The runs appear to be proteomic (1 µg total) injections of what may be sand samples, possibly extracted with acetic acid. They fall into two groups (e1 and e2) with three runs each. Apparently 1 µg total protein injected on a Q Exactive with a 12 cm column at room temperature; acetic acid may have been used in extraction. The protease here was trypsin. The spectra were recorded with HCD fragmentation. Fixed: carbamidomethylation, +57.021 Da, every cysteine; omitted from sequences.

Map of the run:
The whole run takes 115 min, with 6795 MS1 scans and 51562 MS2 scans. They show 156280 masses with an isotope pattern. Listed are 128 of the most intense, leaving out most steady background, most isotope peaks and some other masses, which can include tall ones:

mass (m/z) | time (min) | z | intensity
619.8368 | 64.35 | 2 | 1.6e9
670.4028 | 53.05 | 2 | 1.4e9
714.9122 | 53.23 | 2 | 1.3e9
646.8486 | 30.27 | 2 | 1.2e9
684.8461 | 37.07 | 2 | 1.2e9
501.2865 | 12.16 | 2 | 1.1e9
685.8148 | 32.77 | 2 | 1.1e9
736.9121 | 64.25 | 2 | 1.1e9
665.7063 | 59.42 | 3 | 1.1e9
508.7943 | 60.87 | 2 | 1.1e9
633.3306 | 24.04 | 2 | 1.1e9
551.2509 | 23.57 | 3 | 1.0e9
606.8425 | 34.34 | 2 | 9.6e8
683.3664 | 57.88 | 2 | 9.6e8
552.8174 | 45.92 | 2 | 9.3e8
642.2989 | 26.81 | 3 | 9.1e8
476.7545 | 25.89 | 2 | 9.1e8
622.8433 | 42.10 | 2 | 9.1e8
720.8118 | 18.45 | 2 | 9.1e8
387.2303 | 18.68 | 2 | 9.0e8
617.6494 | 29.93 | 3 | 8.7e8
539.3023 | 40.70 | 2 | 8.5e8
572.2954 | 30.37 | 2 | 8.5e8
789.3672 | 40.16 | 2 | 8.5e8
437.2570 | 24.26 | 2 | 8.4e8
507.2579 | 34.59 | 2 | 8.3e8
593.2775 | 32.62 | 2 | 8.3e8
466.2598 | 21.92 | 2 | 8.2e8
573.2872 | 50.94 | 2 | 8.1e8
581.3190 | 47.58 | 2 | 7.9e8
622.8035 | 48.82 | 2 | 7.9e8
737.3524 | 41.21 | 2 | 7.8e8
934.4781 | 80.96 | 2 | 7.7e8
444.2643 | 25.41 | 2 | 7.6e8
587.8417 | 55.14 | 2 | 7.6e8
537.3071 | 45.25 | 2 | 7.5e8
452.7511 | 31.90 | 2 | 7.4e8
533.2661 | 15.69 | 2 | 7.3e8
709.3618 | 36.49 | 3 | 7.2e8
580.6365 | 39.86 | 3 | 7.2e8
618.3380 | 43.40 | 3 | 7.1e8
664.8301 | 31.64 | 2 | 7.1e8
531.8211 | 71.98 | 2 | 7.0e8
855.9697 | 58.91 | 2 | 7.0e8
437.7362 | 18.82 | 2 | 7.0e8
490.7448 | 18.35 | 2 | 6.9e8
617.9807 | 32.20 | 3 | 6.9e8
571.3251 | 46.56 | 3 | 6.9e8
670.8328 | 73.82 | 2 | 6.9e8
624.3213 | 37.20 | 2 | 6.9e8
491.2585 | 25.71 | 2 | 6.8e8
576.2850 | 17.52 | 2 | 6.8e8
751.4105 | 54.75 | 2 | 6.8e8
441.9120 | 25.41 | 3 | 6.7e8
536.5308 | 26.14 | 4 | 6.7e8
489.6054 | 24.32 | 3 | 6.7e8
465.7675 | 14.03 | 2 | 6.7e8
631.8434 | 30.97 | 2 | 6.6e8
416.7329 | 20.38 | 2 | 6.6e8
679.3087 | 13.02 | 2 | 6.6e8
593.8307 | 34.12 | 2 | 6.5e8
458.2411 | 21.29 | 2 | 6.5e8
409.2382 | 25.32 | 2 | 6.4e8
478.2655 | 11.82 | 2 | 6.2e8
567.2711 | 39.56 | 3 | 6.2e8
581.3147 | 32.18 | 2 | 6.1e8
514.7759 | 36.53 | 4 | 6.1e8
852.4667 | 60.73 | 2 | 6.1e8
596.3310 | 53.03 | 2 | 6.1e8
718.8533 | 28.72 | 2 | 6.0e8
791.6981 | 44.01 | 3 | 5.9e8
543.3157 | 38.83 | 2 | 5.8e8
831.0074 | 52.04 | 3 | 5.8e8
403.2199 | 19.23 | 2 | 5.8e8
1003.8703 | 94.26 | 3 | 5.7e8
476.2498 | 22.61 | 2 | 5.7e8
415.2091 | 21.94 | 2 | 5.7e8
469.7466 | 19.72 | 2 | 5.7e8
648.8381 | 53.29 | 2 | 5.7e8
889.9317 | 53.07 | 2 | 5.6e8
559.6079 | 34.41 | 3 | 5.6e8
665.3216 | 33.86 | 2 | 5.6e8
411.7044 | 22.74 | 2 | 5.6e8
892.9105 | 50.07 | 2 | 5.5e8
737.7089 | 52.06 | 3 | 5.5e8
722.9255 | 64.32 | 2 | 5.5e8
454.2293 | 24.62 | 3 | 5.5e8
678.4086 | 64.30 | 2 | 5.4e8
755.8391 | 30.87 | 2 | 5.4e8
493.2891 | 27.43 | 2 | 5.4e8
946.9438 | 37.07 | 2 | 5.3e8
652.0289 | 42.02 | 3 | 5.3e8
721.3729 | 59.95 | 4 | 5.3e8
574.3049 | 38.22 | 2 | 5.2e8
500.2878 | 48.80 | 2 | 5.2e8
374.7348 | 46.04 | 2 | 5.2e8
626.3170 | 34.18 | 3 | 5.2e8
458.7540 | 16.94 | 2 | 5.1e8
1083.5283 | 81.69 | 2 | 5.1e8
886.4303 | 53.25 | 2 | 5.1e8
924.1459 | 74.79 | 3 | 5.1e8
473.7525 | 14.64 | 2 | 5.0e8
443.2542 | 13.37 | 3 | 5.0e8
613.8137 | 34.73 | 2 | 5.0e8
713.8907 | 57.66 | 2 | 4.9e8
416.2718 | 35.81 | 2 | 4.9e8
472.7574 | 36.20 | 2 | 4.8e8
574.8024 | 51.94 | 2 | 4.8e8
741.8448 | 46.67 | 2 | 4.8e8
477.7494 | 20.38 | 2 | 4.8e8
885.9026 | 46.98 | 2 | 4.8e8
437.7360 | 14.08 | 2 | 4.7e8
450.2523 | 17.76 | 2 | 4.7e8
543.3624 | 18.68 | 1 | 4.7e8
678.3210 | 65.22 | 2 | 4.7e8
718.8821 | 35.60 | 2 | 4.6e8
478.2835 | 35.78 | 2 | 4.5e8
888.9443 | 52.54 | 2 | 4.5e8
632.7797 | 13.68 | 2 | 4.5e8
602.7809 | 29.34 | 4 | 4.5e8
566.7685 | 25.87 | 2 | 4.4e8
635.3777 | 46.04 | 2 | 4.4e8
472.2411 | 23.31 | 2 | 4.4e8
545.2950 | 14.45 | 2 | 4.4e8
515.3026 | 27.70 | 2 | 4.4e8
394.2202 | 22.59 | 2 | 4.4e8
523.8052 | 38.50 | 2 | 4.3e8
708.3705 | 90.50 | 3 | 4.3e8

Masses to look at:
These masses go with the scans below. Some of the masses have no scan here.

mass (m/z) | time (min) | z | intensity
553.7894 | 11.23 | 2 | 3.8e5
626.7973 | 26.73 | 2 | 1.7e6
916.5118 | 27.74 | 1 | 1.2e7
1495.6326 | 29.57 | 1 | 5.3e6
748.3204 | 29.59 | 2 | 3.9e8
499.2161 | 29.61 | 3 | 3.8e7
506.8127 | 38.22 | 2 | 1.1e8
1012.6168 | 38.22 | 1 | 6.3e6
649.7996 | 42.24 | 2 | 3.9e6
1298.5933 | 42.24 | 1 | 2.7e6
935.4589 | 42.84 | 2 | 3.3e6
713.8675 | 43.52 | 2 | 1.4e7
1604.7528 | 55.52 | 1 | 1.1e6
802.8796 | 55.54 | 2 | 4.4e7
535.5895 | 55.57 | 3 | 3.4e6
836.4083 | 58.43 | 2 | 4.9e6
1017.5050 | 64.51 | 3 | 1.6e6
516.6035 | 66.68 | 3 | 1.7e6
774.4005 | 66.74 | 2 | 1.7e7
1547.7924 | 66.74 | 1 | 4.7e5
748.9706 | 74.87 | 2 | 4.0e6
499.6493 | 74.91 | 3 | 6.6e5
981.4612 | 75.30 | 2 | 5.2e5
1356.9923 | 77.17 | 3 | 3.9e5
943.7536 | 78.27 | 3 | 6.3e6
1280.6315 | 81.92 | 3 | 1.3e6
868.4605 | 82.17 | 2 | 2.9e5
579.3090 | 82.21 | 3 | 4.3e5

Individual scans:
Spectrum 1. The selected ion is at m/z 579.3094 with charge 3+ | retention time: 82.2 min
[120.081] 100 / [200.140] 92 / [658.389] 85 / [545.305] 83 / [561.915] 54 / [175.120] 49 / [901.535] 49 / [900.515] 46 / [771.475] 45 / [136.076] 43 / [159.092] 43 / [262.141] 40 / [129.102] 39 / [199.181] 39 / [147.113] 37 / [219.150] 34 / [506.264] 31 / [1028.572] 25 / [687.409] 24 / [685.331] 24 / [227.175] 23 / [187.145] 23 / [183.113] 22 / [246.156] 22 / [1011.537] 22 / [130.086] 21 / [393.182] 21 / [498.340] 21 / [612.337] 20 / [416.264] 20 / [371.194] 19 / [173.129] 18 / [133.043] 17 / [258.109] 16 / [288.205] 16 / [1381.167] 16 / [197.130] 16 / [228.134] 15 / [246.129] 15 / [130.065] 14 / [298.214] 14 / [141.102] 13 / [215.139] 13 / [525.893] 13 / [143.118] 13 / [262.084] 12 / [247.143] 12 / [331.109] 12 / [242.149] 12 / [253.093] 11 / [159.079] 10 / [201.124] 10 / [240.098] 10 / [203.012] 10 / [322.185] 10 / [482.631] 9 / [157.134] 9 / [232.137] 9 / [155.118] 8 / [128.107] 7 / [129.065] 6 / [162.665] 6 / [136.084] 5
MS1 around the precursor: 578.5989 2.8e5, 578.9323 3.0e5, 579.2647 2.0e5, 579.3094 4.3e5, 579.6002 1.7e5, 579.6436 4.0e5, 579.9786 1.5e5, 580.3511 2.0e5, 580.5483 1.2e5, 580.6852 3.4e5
Match: VFSTCIQELLEQIR (near certain, 99%)
Interpreted peaks: 120.08 -> imm F, 133.04 -> imm C(cam), 175.12 -> y1, 219.15 -> a2, 247.14 -> b2, 288.21 -> y2, 371.19 -> int IQE, 416.26 -> y3, 545.31 -> y4, 658.39 -> y5, 771.48 -> y6, 900.52 -> y7, 1011.54 -> y8-17, 1028.57 -> y8

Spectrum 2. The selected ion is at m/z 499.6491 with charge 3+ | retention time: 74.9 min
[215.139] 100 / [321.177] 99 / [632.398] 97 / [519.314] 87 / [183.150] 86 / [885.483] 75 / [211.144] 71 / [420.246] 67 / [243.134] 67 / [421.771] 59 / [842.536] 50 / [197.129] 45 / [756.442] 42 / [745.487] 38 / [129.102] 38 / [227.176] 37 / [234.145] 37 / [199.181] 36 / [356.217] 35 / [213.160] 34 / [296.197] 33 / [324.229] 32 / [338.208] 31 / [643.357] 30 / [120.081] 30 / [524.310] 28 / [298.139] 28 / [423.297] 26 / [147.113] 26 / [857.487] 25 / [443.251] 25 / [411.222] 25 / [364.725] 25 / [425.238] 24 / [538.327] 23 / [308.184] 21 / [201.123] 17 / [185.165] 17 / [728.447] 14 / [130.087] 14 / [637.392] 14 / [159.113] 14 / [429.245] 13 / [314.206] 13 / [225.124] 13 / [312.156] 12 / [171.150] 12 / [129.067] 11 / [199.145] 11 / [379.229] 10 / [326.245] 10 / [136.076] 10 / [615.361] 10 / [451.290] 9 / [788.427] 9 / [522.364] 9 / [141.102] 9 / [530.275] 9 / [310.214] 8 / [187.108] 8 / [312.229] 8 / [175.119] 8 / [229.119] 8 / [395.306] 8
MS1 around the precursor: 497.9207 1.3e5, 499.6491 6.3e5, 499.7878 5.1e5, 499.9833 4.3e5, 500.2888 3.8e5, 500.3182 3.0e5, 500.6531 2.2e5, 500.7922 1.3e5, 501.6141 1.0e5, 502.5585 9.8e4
Match: EILLSVPLIVVSSK (near certain, 99%)
Interpreted peaks: 129.10 -> y1-18, 130.09 -> y1-17, 147.11 -> y1, 159.11 -> int SV-28, 171.15 -> int VV-28, 183.15 -> int PL-28, 185.17 -> int IV-28, 187.11 -> int SV, 197.13 -> int VP, 199.15 -> int VV, 199.18 -> int IL-28, 201.12 -> int LS, 211.14 -> int PL, 213.16 -> int IV, 215.14 -> a2, 225.12 -> b2-18, 227.18 -> int IL, 234.15 -> y2, 243.13 -> b2, 296.20 -> int LLS-18, 310.21 -> int VPL, 312.23 -> int IVV, 314.21 -> int LLS, 321.18 -> y3, 324.23 -> int PLI, 326.25 -> int LIV, 338.21 -> b3-18, 356.22 -> b3, 420.25 -> y4, 421.77 -> y8(2+), 423.30 -> int VPLI, 451.29 -> b4-18, 519.31 -> y5, 522.36 -> int PLIVV, 538.33 -> b5-18, 632.40 -> y6, 637.39 -> b6-18, 745.49 -> y7, 842.54 -> y8

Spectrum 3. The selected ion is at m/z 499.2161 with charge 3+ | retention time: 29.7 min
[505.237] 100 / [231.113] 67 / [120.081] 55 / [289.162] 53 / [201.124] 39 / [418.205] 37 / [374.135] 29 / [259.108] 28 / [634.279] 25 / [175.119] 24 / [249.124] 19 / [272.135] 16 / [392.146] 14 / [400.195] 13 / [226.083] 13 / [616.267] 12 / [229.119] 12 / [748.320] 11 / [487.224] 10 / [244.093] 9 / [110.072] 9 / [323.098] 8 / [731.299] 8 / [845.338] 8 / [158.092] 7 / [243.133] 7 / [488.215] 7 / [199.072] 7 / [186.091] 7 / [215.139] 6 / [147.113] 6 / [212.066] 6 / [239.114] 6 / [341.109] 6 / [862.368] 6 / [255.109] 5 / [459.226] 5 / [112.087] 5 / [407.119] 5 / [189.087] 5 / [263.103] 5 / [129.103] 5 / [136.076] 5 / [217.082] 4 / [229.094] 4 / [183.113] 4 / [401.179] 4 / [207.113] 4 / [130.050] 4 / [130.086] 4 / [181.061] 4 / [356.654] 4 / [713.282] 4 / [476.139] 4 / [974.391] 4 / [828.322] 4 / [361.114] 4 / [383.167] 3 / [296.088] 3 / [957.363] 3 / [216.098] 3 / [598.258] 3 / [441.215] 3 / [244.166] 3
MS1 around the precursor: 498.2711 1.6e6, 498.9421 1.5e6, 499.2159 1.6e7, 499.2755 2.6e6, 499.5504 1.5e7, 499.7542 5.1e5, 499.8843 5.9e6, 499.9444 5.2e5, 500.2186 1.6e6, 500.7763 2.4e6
Match: EFDLENNESENR (near certain, 99%)
Interpreted peaks: 112.09 -> imm R-17, 120.08 -> imm F, 158.09 -> y1-17, 175.12 -> y1, 189.09 -> int ES-28, 199.07 -> int ES-18, 201.12 -> int DL-28, 215.14 -> int LE-28, 216.10 -> int EN-28, 217.08 -> int ES, 226.08 -> int EN-18, 229.09 -> int NN, 229.12 -> int DL, 243.13 -> int LE, 244.09 -> int EN, 249.12 -> a2, 259.11 -> b2-18, 263.10 -> int FD, 272.14 -> y2-17, 289.16 -> y2, 374.14 -> b3-18, 392.15 -> b3, 400.20 -> y3-18, 401.18 -> y3-17, 418.21 -> y3, 487.22 -> b4-18, 488.22 -> y4-17, 505.24 -> b4, 616.27 -> b5-18, 634.28 -> b5, 731.30 -> b6-17, 748.32 -> b6, 845.34 -> b7-17, 862.37 -> b7, 974.39 -> b8-17

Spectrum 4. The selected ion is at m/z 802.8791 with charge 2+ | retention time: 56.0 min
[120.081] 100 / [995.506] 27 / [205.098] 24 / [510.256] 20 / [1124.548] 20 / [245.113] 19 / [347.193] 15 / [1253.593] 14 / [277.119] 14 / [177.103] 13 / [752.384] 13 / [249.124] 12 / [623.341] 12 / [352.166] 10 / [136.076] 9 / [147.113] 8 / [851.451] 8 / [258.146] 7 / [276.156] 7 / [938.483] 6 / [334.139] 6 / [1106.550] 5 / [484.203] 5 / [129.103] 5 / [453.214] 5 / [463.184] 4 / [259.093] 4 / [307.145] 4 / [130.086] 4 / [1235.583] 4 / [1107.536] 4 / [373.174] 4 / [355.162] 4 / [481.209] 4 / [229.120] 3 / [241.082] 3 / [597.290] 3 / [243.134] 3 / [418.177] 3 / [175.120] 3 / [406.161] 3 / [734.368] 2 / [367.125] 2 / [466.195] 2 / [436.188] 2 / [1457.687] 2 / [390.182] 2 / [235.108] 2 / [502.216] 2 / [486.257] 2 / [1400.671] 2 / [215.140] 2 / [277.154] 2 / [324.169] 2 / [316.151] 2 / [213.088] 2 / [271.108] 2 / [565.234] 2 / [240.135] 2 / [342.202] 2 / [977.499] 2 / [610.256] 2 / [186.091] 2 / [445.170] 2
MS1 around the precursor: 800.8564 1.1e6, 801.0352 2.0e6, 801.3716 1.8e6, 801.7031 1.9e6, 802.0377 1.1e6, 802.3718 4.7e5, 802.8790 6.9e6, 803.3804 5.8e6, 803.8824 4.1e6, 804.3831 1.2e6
Match: FGFEEGSVELYAEK (near certain, 99%)
Interpreted peaks: 120.08 -> imm F, 129.10 -> y1-18, 130.09 -> y1-17, 136.08 -> imm Y, 147.11 -> y1, 177.10 -> a2, 205.10 -> b2, 215.14 -> int EL-28, 229.12 -> int VE, 235.11 -> int YA, 241.08 -> int EE-18, 243.13 -> int EL, 249.12 -> int FE-28, 258.15 -> y2-18, 259.09 -> int EE, 276.16 -> y2, 277.12 -> int FE, 277.15 -> int LY, 316.15 -> int SVE, 324.17 -> a3, 334.14 -> int GFE, 342.20 -> int VEL, 347.19 -> y3, 352.17 -> b3, 373.17 -> int EGSV, 406.16 -> int FEE, 453.21 -> a4, 463.18 -> int GFEE, 481.21 -> b4, 510.26 -> y4, 610.26 -> b5, 623.34 -> y5, 734.37 -> y6-18, 752.38 -> y6, 851.45 -> y7, 938.48 -> y8, 977.50 -> y9-18, 995.51 -> y9, 1124.55 -> y10, 1235.58 -> y11-18, 1253.59 -> y11, 1400.67 -> y12, 1457.69 -> y13

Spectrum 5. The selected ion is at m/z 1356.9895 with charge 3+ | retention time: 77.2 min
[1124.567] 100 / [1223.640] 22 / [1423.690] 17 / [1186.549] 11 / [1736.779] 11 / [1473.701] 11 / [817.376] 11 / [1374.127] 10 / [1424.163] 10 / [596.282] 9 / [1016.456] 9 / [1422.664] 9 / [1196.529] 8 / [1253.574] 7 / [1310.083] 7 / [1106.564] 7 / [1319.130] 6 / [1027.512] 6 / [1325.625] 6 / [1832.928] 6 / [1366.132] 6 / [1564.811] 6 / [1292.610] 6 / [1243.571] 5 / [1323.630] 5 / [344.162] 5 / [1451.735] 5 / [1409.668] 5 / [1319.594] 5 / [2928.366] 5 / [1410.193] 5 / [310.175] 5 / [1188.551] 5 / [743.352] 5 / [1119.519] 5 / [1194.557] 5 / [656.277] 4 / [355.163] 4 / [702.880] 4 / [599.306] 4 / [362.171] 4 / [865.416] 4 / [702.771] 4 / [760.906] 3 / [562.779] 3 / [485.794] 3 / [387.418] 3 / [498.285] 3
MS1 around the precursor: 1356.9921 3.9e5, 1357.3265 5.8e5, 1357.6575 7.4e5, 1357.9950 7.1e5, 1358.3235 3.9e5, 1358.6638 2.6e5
Match: (+42.01)-ATFPHFGTDAVHVGQEPEQWDINQVVPPISMSTTYK (near certain, 99%)
Interpreted peaks: 310.18 -> y2, 344.16 -> b3-18, 355.16 -> int QEP, 362.17 -> b3, 562.78 -> y10(2+), 596.28 -> b5, 599.31 -> y5, 743.35 -> b6, 817.38 -> y7, 1016.46 -> b9, 1027.51 -> y9, 1106.56 -> y10-18, 1124.57 -> y10, 1186.55 -> b11, 1196.53 -> b21(2+), 1223.64 -> y11, 1310.08 -> b23(2+), 1323.63 -> b12, 1374.13 -> b24(2+), 1422.66 -> b13, 1423.69 -> b25(2+), 1564.81 -> y14, 1736.78 -> b16, 2928.37 -> b26-17

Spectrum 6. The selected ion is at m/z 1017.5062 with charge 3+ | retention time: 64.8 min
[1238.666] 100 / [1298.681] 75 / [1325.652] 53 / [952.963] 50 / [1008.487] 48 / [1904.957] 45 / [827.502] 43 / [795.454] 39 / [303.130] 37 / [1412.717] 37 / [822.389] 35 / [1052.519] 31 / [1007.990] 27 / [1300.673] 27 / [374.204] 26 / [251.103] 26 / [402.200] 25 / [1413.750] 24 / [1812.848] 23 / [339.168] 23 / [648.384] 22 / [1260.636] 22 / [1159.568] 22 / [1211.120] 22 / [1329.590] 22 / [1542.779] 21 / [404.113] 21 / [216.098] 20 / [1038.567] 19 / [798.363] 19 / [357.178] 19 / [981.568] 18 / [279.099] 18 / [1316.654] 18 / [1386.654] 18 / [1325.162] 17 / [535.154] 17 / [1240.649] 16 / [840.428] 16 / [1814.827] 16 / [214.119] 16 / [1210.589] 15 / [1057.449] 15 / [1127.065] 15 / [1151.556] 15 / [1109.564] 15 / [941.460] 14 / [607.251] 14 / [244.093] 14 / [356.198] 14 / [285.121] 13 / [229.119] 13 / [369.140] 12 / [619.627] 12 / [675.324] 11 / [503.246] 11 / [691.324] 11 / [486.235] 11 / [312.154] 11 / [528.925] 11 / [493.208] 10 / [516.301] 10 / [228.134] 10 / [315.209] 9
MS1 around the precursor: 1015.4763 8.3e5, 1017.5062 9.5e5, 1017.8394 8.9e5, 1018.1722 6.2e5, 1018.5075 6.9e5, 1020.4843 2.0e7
Match: STNVETTTIAQPEHENPYGSVFGGFLVR (very likely, 90%)
Interpreted peaks: 285.12 -> b3-18, 303.13 -> b3, 374.20 -> a4, 402.20 -> b4, 493.21 -> int PEHE, 607.25 -> int PEHEN, 648.38 -> y6, 795.45 -> y7, 952.96 -> y17(2+), 981.57 -> y9, 1007.99 -> y18-18(2+), 1008.49 -> y18-17(2+), 1038.57 -> y10, 1052.52 -> y19(2+), 1159.57 -> y21(2+), 1260.64 -> y23(2+), 1298.68 -> y12, 1316.65 -> y24-17(2+), 1325.16 -> y24(2+), 1412.72 -> y13, 1904.96 -> y17

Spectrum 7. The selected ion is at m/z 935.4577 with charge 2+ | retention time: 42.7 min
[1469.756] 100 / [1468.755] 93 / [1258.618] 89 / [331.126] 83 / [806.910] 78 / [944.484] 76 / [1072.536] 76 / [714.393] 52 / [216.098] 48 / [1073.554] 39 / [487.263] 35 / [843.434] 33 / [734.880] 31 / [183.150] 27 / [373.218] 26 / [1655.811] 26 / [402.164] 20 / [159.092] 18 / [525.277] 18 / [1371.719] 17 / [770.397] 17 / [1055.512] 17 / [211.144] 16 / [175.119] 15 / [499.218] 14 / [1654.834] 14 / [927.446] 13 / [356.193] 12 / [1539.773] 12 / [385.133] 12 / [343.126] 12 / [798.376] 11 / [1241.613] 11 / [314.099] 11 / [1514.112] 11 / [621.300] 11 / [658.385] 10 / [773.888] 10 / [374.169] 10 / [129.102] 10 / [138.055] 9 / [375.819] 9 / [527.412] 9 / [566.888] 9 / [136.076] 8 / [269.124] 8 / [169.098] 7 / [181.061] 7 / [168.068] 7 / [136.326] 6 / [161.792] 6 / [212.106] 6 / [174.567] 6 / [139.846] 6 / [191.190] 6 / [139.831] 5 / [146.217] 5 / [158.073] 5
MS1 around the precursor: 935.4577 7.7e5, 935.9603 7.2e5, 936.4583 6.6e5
Match: SQDAPIWQTEGAVNPTR (near certain, 99%)
Interpreted peaks: 159.09 -> imm W, 169.10 -> int AP, 175.12 -> y1, 183.15 -> int PI-28, 211.14 -> int PI, 216.10 -> b2, 314.10 -> b3-17, 331.13 -> b3, 356.19 -> y3-17, 373.22 -> y3, 374.17 -> a4, 385.13 -> b4-17, 402.16 -> b4, 487.26 -> y4, 499.22 -> b5, 621.30 -> y11-17(2+), 714.39 -> y7, 734.88 -> y13(2+), 770.40 -> y14(2+), 798.38 -> b7, 843.43 -> y8, 927.45 -> y9-17, 944.48 -> y9, 1055.51 -> y10-17, 1072.54 -> y10, 1241.61 -> y11-17, 1258.62 -> y11, 1371.72 -> y12, 1468.76 -> y13, 1469.76 -> y13 iso1, 1539.77 -> y14, 1654.83 -> y15

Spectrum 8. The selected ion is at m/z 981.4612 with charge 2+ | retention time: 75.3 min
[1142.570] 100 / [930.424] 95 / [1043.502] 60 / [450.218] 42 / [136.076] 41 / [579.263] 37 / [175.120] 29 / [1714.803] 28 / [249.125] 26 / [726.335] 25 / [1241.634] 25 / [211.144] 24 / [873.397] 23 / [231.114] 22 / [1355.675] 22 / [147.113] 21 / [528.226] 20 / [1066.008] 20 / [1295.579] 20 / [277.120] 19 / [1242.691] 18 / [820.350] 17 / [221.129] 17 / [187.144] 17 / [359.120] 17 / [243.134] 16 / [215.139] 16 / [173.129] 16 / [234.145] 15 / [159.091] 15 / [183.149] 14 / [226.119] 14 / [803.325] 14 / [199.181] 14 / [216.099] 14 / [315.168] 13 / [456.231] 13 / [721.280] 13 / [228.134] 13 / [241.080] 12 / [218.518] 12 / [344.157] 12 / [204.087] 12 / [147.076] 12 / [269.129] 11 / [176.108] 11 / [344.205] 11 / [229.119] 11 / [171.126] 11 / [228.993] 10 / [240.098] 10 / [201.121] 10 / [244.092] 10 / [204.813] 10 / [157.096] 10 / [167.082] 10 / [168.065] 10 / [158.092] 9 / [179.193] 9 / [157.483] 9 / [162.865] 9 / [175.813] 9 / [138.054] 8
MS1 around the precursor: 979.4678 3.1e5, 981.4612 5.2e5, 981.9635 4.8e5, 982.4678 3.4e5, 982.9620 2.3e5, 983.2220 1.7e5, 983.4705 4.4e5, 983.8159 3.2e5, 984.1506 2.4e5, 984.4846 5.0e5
Match: FTGGDENVVIGFFESESK (near certain, 99%)
Interpreted peaks: 147.11 -> y1, 216.10 -> int TGG, 221.13 -> a2, 231.11 -> b2-18, 234.15 -> y2, 244.09 -> int EN, 249.13 -> b2, 277.12 -> int FE, 359.12 -> int DEN, 450.22 -> y4, 579.26 -> y5, 721.28 -> b7, 726.34 -> y6, 803.33 -> b8-17, 820.35 -> b8, 873.40 -> y7, 930.42 -> y8, 1043.50 -> y9, 1142.57 -> y10, 1241.63 -> y11, 1355.68 -> y12

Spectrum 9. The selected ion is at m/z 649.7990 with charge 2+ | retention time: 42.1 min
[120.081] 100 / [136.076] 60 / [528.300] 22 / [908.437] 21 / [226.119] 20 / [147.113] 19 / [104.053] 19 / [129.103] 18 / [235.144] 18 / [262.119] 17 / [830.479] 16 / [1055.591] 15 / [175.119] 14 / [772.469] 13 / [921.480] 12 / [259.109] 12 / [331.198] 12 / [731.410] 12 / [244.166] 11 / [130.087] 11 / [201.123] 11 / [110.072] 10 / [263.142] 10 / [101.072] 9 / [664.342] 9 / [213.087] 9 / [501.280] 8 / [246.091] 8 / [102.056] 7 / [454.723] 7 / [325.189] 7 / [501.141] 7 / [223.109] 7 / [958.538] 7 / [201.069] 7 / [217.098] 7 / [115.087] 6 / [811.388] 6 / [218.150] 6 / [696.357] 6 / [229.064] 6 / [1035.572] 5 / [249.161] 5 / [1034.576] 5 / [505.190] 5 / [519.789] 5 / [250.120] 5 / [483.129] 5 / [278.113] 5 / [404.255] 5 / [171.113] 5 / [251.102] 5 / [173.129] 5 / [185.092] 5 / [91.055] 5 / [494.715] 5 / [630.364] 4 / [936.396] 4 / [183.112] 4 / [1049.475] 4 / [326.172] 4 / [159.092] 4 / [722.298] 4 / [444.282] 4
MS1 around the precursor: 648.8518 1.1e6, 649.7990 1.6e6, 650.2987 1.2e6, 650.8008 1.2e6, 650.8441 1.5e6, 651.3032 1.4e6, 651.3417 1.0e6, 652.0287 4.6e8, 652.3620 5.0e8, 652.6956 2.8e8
Match: (+42.01)-SFNPDYESVAK (near certain, 99%)
Interpreted peaks: 102.06 -> a1, 120.08 -> imm F, 129.10 -> y1-18, 130.09 -> y1-17, 136.08 -> imm Y, 147.11 -> y1, 201.12 -> y2-17, 218.15 -> y2, 259.11 -> b2-18, 404.26 -> y4, 454.72 -> y8(2+), 505.19 -> int PDYE, 696.36 -> y6, 811.39 -> y7, 908.44 -> y8

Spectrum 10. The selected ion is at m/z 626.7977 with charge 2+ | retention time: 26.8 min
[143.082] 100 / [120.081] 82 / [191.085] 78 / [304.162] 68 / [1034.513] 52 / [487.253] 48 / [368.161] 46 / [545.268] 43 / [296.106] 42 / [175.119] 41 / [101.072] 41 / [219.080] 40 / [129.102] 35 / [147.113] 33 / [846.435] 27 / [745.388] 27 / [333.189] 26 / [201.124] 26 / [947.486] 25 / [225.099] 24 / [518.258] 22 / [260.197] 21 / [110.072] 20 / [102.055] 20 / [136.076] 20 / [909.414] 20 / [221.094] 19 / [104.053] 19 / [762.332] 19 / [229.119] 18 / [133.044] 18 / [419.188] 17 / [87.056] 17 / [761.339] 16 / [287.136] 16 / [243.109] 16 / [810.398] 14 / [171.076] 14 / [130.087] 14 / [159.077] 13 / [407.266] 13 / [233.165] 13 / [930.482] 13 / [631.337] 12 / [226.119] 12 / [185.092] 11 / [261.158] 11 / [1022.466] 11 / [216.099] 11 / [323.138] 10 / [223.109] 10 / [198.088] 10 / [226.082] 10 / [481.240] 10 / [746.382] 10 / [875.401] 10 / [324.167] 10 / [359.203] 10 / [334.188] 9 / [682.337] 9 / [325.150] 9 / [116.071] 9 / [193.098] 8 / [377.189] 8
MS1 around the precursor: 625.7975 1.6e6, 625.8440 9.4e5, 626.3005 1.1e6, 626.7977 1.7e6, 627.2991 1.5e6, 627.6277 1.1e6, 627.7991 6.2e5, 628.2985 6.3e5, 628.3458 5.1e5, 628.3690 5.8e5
Match: SMSTTNLVDER (near certain, 99%)
Interpreted peaks: 87.06 -> imm N, 102.06 -> imm E, 104.05 -> imm M, 175.12 -> y1, 191.09 -> a2, 219.08 -> b2, 287.14 -> y2-17, 304.16 -> y2, 419.19 -> y3, 518.26 -> y4, 631.34 -> y5, 745.39 -> y6, 846.44 -> y7, 947.49 -> y8, 1034.51 -> y9

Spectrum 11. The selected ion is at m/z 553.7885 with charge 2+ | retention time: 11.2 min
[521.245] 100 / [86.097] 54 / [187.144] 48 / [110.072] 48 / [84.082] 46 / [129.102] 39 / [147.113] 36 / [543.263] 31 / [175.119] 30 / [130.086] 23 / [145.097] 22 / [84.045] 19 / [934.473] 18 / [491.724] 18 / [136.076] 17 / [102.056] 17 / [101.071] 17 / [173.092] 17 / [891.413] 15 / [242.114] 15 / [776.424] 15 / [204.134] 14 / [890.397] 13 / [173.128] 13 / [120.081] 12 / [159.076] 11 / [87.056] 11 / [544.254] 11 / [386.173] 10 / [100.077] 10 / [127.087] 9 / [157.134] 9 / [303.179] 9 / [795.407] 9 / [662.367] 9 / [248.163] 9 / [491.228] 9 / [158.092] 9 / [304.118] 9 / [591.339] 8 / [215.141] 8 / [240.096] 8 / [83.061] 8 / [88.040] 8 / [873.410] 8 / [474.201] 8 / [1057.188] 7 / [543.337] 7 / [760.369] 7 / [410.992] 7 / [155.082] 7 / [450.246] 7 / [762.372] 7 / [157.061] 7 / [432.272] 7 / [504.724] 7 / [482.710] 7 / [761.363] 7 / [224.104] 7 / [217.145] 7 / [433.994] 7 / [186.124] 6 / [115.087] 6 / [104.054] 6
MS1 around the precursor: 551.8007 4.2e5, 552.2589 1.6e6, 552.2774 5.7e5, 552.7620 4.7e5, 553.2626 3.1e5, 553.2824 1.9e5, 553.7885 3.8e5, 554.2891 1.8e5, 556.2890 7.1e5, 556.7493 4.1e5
Match: ATSANAELTTK (near certain, 99%)
Interpreted peaks: 84.05 -> imm E-18, 84.08 -> imm K-17, 86.10 -> imm L/I, 87.06 -> imm N, 102.06 -> imm E, 129.10 -> y1-18, 130.09 -> y1-17, 145.10 -> a2, 147.11 -> y1, 155.08 -> b2-18, 173.09 -> b2, 242.11 -> b3-18, 248.16 -> y2, 591.34 -> y5, 662.37 -> y6, 776.42 -> y7, 934.47 -> y9

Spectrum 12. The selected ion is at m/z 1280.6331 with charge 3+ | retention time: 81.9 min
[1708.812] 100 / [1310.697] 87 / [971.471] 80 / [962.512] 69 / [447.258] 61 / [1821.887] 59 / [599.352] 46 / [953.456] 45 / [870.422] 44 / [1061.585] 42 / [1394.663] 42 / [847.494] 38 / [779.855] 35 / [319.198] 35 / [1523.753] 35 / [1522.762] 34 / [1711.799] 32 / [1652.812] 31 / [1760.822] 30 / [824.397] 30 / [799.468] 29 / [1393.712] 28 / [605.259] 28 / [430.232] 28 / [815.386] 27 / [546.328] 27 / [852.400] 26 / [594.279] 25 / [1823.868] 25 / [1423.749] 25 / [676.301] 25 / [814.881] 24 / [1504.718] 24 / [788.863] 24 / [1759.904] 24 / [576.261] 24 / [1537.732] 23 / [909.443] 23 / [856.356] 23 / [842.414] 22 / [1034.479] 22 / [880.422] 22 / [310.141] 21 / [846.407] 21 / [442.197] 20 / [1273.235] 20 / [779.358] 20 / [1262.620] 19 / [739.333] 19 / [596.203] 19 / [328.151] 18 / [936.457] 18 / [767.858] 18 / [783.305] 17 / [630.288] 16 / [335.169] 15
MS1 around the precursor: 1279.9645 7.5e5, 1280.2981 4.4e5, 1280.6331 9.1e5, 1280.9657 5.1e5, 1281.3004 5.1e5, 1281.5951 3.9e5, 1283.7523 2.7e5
Match: EPHMVYLTPETNYAIGSIIGEENSMVDTSLVQTAK as its M+2 isotope (very likely, 85%)
Interpreted peaks: 310.14 -> int TPE-18, 319.20 -> y3, 328.15 -> int TPE, 430.23 -> y4-17, 442.20 -> int PETN, 447.26 -> y4, 546.33 -> y5, 576.26 -> b5-18, 594.28 -> b5, 605.26 -> int PETNY, 676.30 -> int PETNYA, 739.33 -> b6-18, 779.36 -> b13-18(2+), 779.86 -> b13-17(2+), 814.88 -> b14-18(2+), 815.39 -> b14-18(2+) iso1, 846.41 -> y16-17(2+), 847.49 -> y8, 852.40 -> b7-18, 870.42 -> b7, 880.42 -> b15(2+), 953.46 -> b8-18, 962.51 -> y9, 971.47 -> b8, 1061.59 -> y10, 1262.62 -> y12-17, 1393.71 -> y13, 1394.66 -> b12-18, 1504.72 -> y14-18, 1522.76 -> y14, 1523.75 -> y14 iso1, 1537.73 -> b28-18(2+), 1708.81 -> y16, 1821.89 -> y17

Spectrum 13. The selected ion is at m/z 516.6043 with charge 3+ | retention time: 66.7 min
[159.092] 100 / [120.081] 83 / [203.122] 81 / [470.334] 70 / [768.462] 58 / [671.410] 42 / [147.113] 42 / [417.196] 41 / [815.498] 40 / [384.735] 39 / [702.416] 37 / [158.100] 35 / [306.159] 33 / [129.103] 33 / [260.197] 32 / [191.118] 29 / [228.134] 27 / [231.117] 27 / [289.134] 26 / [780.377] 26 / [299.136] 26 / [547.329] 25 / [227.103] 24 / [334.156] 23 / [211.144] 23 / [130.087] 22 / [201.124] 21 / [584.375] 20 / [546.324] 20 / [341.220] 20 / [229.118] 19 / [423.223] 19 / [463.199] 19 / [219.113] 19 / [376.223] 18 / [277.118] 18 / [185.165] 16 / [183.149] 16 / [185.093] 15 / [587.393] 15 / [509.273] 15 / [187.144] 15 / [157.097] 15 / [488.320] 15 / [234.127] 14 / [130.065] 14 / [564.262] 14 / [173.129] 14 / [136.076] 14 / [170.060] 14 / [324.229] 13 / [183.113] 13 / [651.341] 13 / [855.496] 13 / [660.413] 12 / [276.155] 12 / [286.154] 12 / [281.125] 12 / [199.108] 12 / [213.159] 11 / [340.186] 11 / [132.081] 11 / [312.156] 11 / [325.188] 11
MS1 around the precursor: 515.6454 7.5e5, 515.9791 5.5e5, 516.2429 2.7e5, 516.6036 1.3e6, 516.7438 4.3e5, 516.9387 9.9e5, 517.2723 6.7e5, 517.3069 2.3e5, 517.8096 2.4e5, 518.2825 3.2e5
Match: MVWFESPSNPLLK (near certain, 99%)
Interpreted peaks: 120.08 -> imm F, 129.10 -> y1-18, 130.09 -> y1-17, 147.11 -> y1, 157.10 -> int SP-28, 159.09 -> imm W, 183.15 -> int PL-28, 185.09 -> int SP, 187.14 -> y3(2+), 203.12 -> a2, 211.14 -> int PL, 231.12 -> b2, 260.20 -> y2, 277.12 -> int FE, 281.13 -> int PSN-18, 286.15 -> int VW, 299.14 -> int PSN, 306.16 -> int WF-28, 324.23 -> int PLL, 325.19 -> int NPL, 334.16 -> int WF, 376.22 -> y7-17(2+), 384.74 -> y7(2+), 417.20 -> b3, 463.20 -> int WFE, 470.33 -> y4, 509.27 -> int PSNPL, 564.26 -> b4, 584.38 -> y5, 671.41 -> y6, 768.46 -> y7, 855.50 -> y8

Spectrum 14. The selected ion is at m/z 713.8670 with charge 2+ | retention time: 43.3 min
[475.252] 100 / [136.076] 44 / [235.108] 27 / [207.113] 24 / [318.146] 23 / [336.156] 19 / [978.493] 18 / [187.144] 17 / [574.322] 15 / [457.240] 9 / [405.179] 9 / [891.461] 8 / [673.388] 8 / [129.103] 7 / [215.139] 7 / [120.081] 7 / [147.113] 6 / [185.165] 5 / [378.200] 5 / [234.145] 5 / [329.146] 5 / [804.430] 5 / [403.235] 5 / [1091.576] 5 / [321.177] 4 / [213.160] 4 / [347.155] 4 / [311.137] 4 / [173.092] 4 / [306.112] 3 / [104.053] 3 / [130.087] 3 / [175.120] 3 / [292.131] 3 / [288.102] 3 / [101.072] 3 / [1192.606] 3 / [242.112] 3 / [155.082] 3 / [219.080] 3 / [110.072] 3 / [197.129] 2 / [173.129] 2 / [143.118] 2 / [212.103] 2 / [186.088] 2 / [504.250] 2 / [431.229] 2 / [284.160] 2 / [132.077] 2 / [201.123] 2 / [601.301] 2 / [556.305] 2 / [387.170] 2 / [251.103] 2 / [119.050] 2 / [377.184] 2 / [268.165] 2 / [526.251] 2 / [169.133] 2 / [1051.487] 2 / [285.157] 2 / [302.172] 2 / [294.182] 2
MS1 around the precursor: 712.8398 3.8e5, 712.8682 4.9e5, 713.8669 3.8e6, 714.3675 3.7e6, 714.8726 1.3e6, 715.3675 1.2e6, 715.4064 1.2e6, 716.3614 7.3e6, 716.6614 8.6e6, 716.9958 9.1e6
Match: YATLSSMVVPGSSK (near certain, 99%)
Interpreted peaks: 104.05 -> imm M, 129.10 -> y1-18, 130.09 -> y1-17, 136.08 -> imm Y, 147.11 -> y1, 155.08 -> int PG, 169.13 -> int VP-28, 173.09 -> int AT, 173.13 -> int LS-28, 187.14 -> int TL-28, 197.13 -> int VP, 201.12 -> int LS, 207.11 -> a2, 215.14 -> int TL, 219.08 -> int SM, 234.15 -> y2, 235.11 -> b2, 242.11 -> int PGS, 284.16 -> int TLS-18, 288.10 -> int SSM-18, 302.17 -> int TLS, 306.11 -> int SSM, 318.15 -> b3-18, 321.18 -> y3, 329.15 -> int PGSS, 336.16 -> b3, 378.20 -> y4, 405.18 -> int SSMV, 431.23 -> b4-18, 457.24 -> y5-18, 475.25 -> y5, 556.31 -> y6-18, 574.32 -> y6, 673.39 -> y7, 804.43 -> y8, 891.46 -> y9, 978.49 -> y10, 1091.58 -> y11

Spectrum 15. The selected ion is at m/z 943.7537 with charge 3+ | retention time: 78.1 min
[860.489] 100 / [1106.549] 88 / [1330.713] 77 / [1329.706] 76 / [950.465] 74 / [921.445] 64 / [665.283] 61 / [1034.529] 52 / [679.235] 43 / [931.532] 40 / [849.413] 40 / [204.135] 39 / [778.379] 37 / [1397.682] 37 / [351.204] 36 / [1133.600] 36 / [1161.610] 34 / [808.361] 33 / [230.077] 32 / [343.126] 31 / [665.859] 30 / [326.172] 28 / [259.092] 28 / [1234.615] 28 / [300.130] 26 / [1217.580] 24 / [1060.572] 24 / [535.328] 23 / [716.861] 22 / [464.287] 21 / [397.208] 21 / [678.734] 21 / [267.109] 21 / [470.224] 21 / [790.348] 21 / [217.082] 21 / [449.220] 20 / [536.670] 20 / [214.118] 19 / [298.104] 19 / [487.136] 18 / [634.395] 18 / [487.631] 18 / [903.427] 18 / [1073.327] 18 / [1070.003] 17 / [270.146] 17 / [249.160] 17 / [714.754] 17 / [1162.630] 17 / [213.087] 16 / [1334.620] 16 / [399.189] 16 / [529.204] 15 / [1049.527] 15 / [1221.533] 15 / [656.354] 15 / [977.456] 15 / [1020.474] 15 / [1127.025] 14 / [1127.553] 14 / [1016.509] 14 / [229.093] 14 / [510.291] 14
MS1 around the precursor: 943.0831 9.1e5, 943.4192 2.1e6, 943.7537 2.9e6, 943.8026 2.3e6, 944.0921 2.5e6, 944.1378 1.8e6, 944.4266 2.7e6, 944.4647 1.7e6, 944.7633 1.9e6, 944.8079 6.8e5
Match: unknown

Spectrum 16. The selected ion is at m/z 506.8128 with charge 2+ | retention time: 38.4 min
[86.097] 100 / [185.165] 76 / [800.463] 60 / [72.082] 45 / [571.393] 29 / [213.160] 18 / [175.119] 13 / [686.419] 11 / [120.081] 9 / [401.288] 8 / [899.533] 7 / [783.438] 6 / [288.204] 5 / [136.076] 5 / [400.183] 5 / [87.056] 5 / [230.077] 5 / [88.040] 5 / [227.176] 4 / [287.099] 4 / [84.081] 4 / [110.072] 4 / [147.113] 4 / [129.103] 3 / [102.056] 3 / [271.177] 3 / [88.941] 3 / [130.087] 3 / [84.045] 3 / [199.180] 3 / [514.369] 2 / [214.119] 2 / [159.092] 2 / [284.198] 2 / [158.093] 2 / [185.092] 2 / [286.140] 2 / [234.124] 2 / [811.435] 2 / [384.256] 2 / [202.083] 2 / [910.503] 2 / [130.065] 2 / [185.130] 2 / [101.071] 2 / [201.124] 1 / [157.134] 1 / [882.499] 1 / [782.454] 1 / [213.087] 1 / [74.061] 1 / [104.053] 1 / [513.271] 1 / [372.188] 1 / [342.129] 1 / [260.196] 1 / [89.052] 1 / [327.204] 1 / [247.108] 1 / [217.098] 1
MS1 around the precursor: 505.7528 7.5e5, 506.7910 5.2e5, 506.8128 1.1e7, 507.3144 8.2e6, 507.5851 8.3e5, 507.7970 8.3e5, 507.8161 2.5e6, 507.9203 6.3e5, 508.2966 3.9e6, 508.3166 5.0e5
Match: LVNDGLIIR (near certain, 99%)
Interpreted peaks: 72.08 -> imm V, 86.10 -> imm L/I, 87.06 -> imm N, 88.04 -> imm D, 158.09 -> y1-17, 175.12 -> y1, 185.17 -> a2, 199.18 -> int LI-28, 202.08 -> int ND-28, 213.16 -> b2, 214.12 -> int VN, 227.18 -> int LI, 230.08 -> int ND, 271.18 -> y2-17, 284.20 -> int GLI, 286.14 -> int DGL, 287.10 -> int NDG, 288.20 -> y2, 327.20 -> b3, 400.18 -> int NDGL, 401.29 -> y3, 514.37 -> y4, 571.39 -> y5, 686.42 -> y6, 782.45 -> y7-18, 783.44 -> y7-17, 800.46 -> y7, 882.50 -> y8-17, 899.53 -> y8

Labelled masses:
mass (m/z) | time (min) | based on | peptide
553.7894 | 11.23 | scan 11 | ATSANAELTTK
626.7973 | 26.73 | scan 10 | SMSTTNLVDER
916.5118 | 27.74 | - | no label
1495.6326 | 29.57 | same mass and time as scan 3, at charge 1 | EFDLENNESENR
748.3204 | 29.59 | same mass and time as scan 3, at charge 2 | EFDLENNESENR
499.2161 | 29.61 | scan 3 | EFDLENNESENR
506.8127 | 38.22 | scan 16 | LVNDGLIIR
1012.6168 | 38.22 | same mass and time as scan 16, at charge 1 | LVNDGLIIR
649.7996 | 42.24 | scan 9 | (+42.01)-SFNPDYESVAK
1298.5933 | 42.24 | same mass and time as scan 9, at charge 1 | (+42.01)-SFNPDYESVAK
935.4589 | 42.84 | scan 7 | SQDAPIWQTEGAVNPTR
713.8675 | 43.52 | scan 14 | YATLSSMVVPGSSK
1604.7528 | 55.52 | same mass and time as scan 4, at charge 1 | FGFEEGSVELYAEK
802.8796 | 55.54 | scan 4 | FGFEEGSVELYAEK
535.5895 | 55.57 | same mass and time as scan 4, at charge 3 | FGFEEGSVELYAEK
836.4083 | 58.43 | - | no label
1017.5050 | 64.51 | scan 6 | STNVETTTIAQPEHENPYGSVFGGFLVR
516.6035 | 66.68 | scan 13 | MVWFESPSNPLLK
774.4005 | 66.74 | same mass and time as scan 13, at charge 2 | MVWFESPSNPLLK
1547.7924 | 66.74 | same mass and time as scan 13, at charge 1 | MVWFESPSNPLLK
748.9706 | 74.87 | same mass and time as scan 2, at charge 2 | EILLSVPLIVVSSK
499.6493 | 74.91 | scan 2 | EILLSVPLIVVSSK
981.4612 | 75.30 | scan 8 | FTGGDENVVIGFFESESK
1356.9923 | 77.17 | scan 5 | (+42.01)-ATFPHFGTDAVHVGQEPEQWDINQVVPPISMSTTYK
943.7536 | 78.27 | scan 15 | no label
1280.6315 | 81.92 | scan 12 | EPHMVYLTPETNYAIGSIIGEENSMVDTSLVQTAK as its M+2 isotope
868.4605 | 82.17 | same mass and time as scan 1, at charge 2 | VFSTCIQELLEQIR
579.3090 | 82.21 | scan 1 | VFSTCIQELLEQIR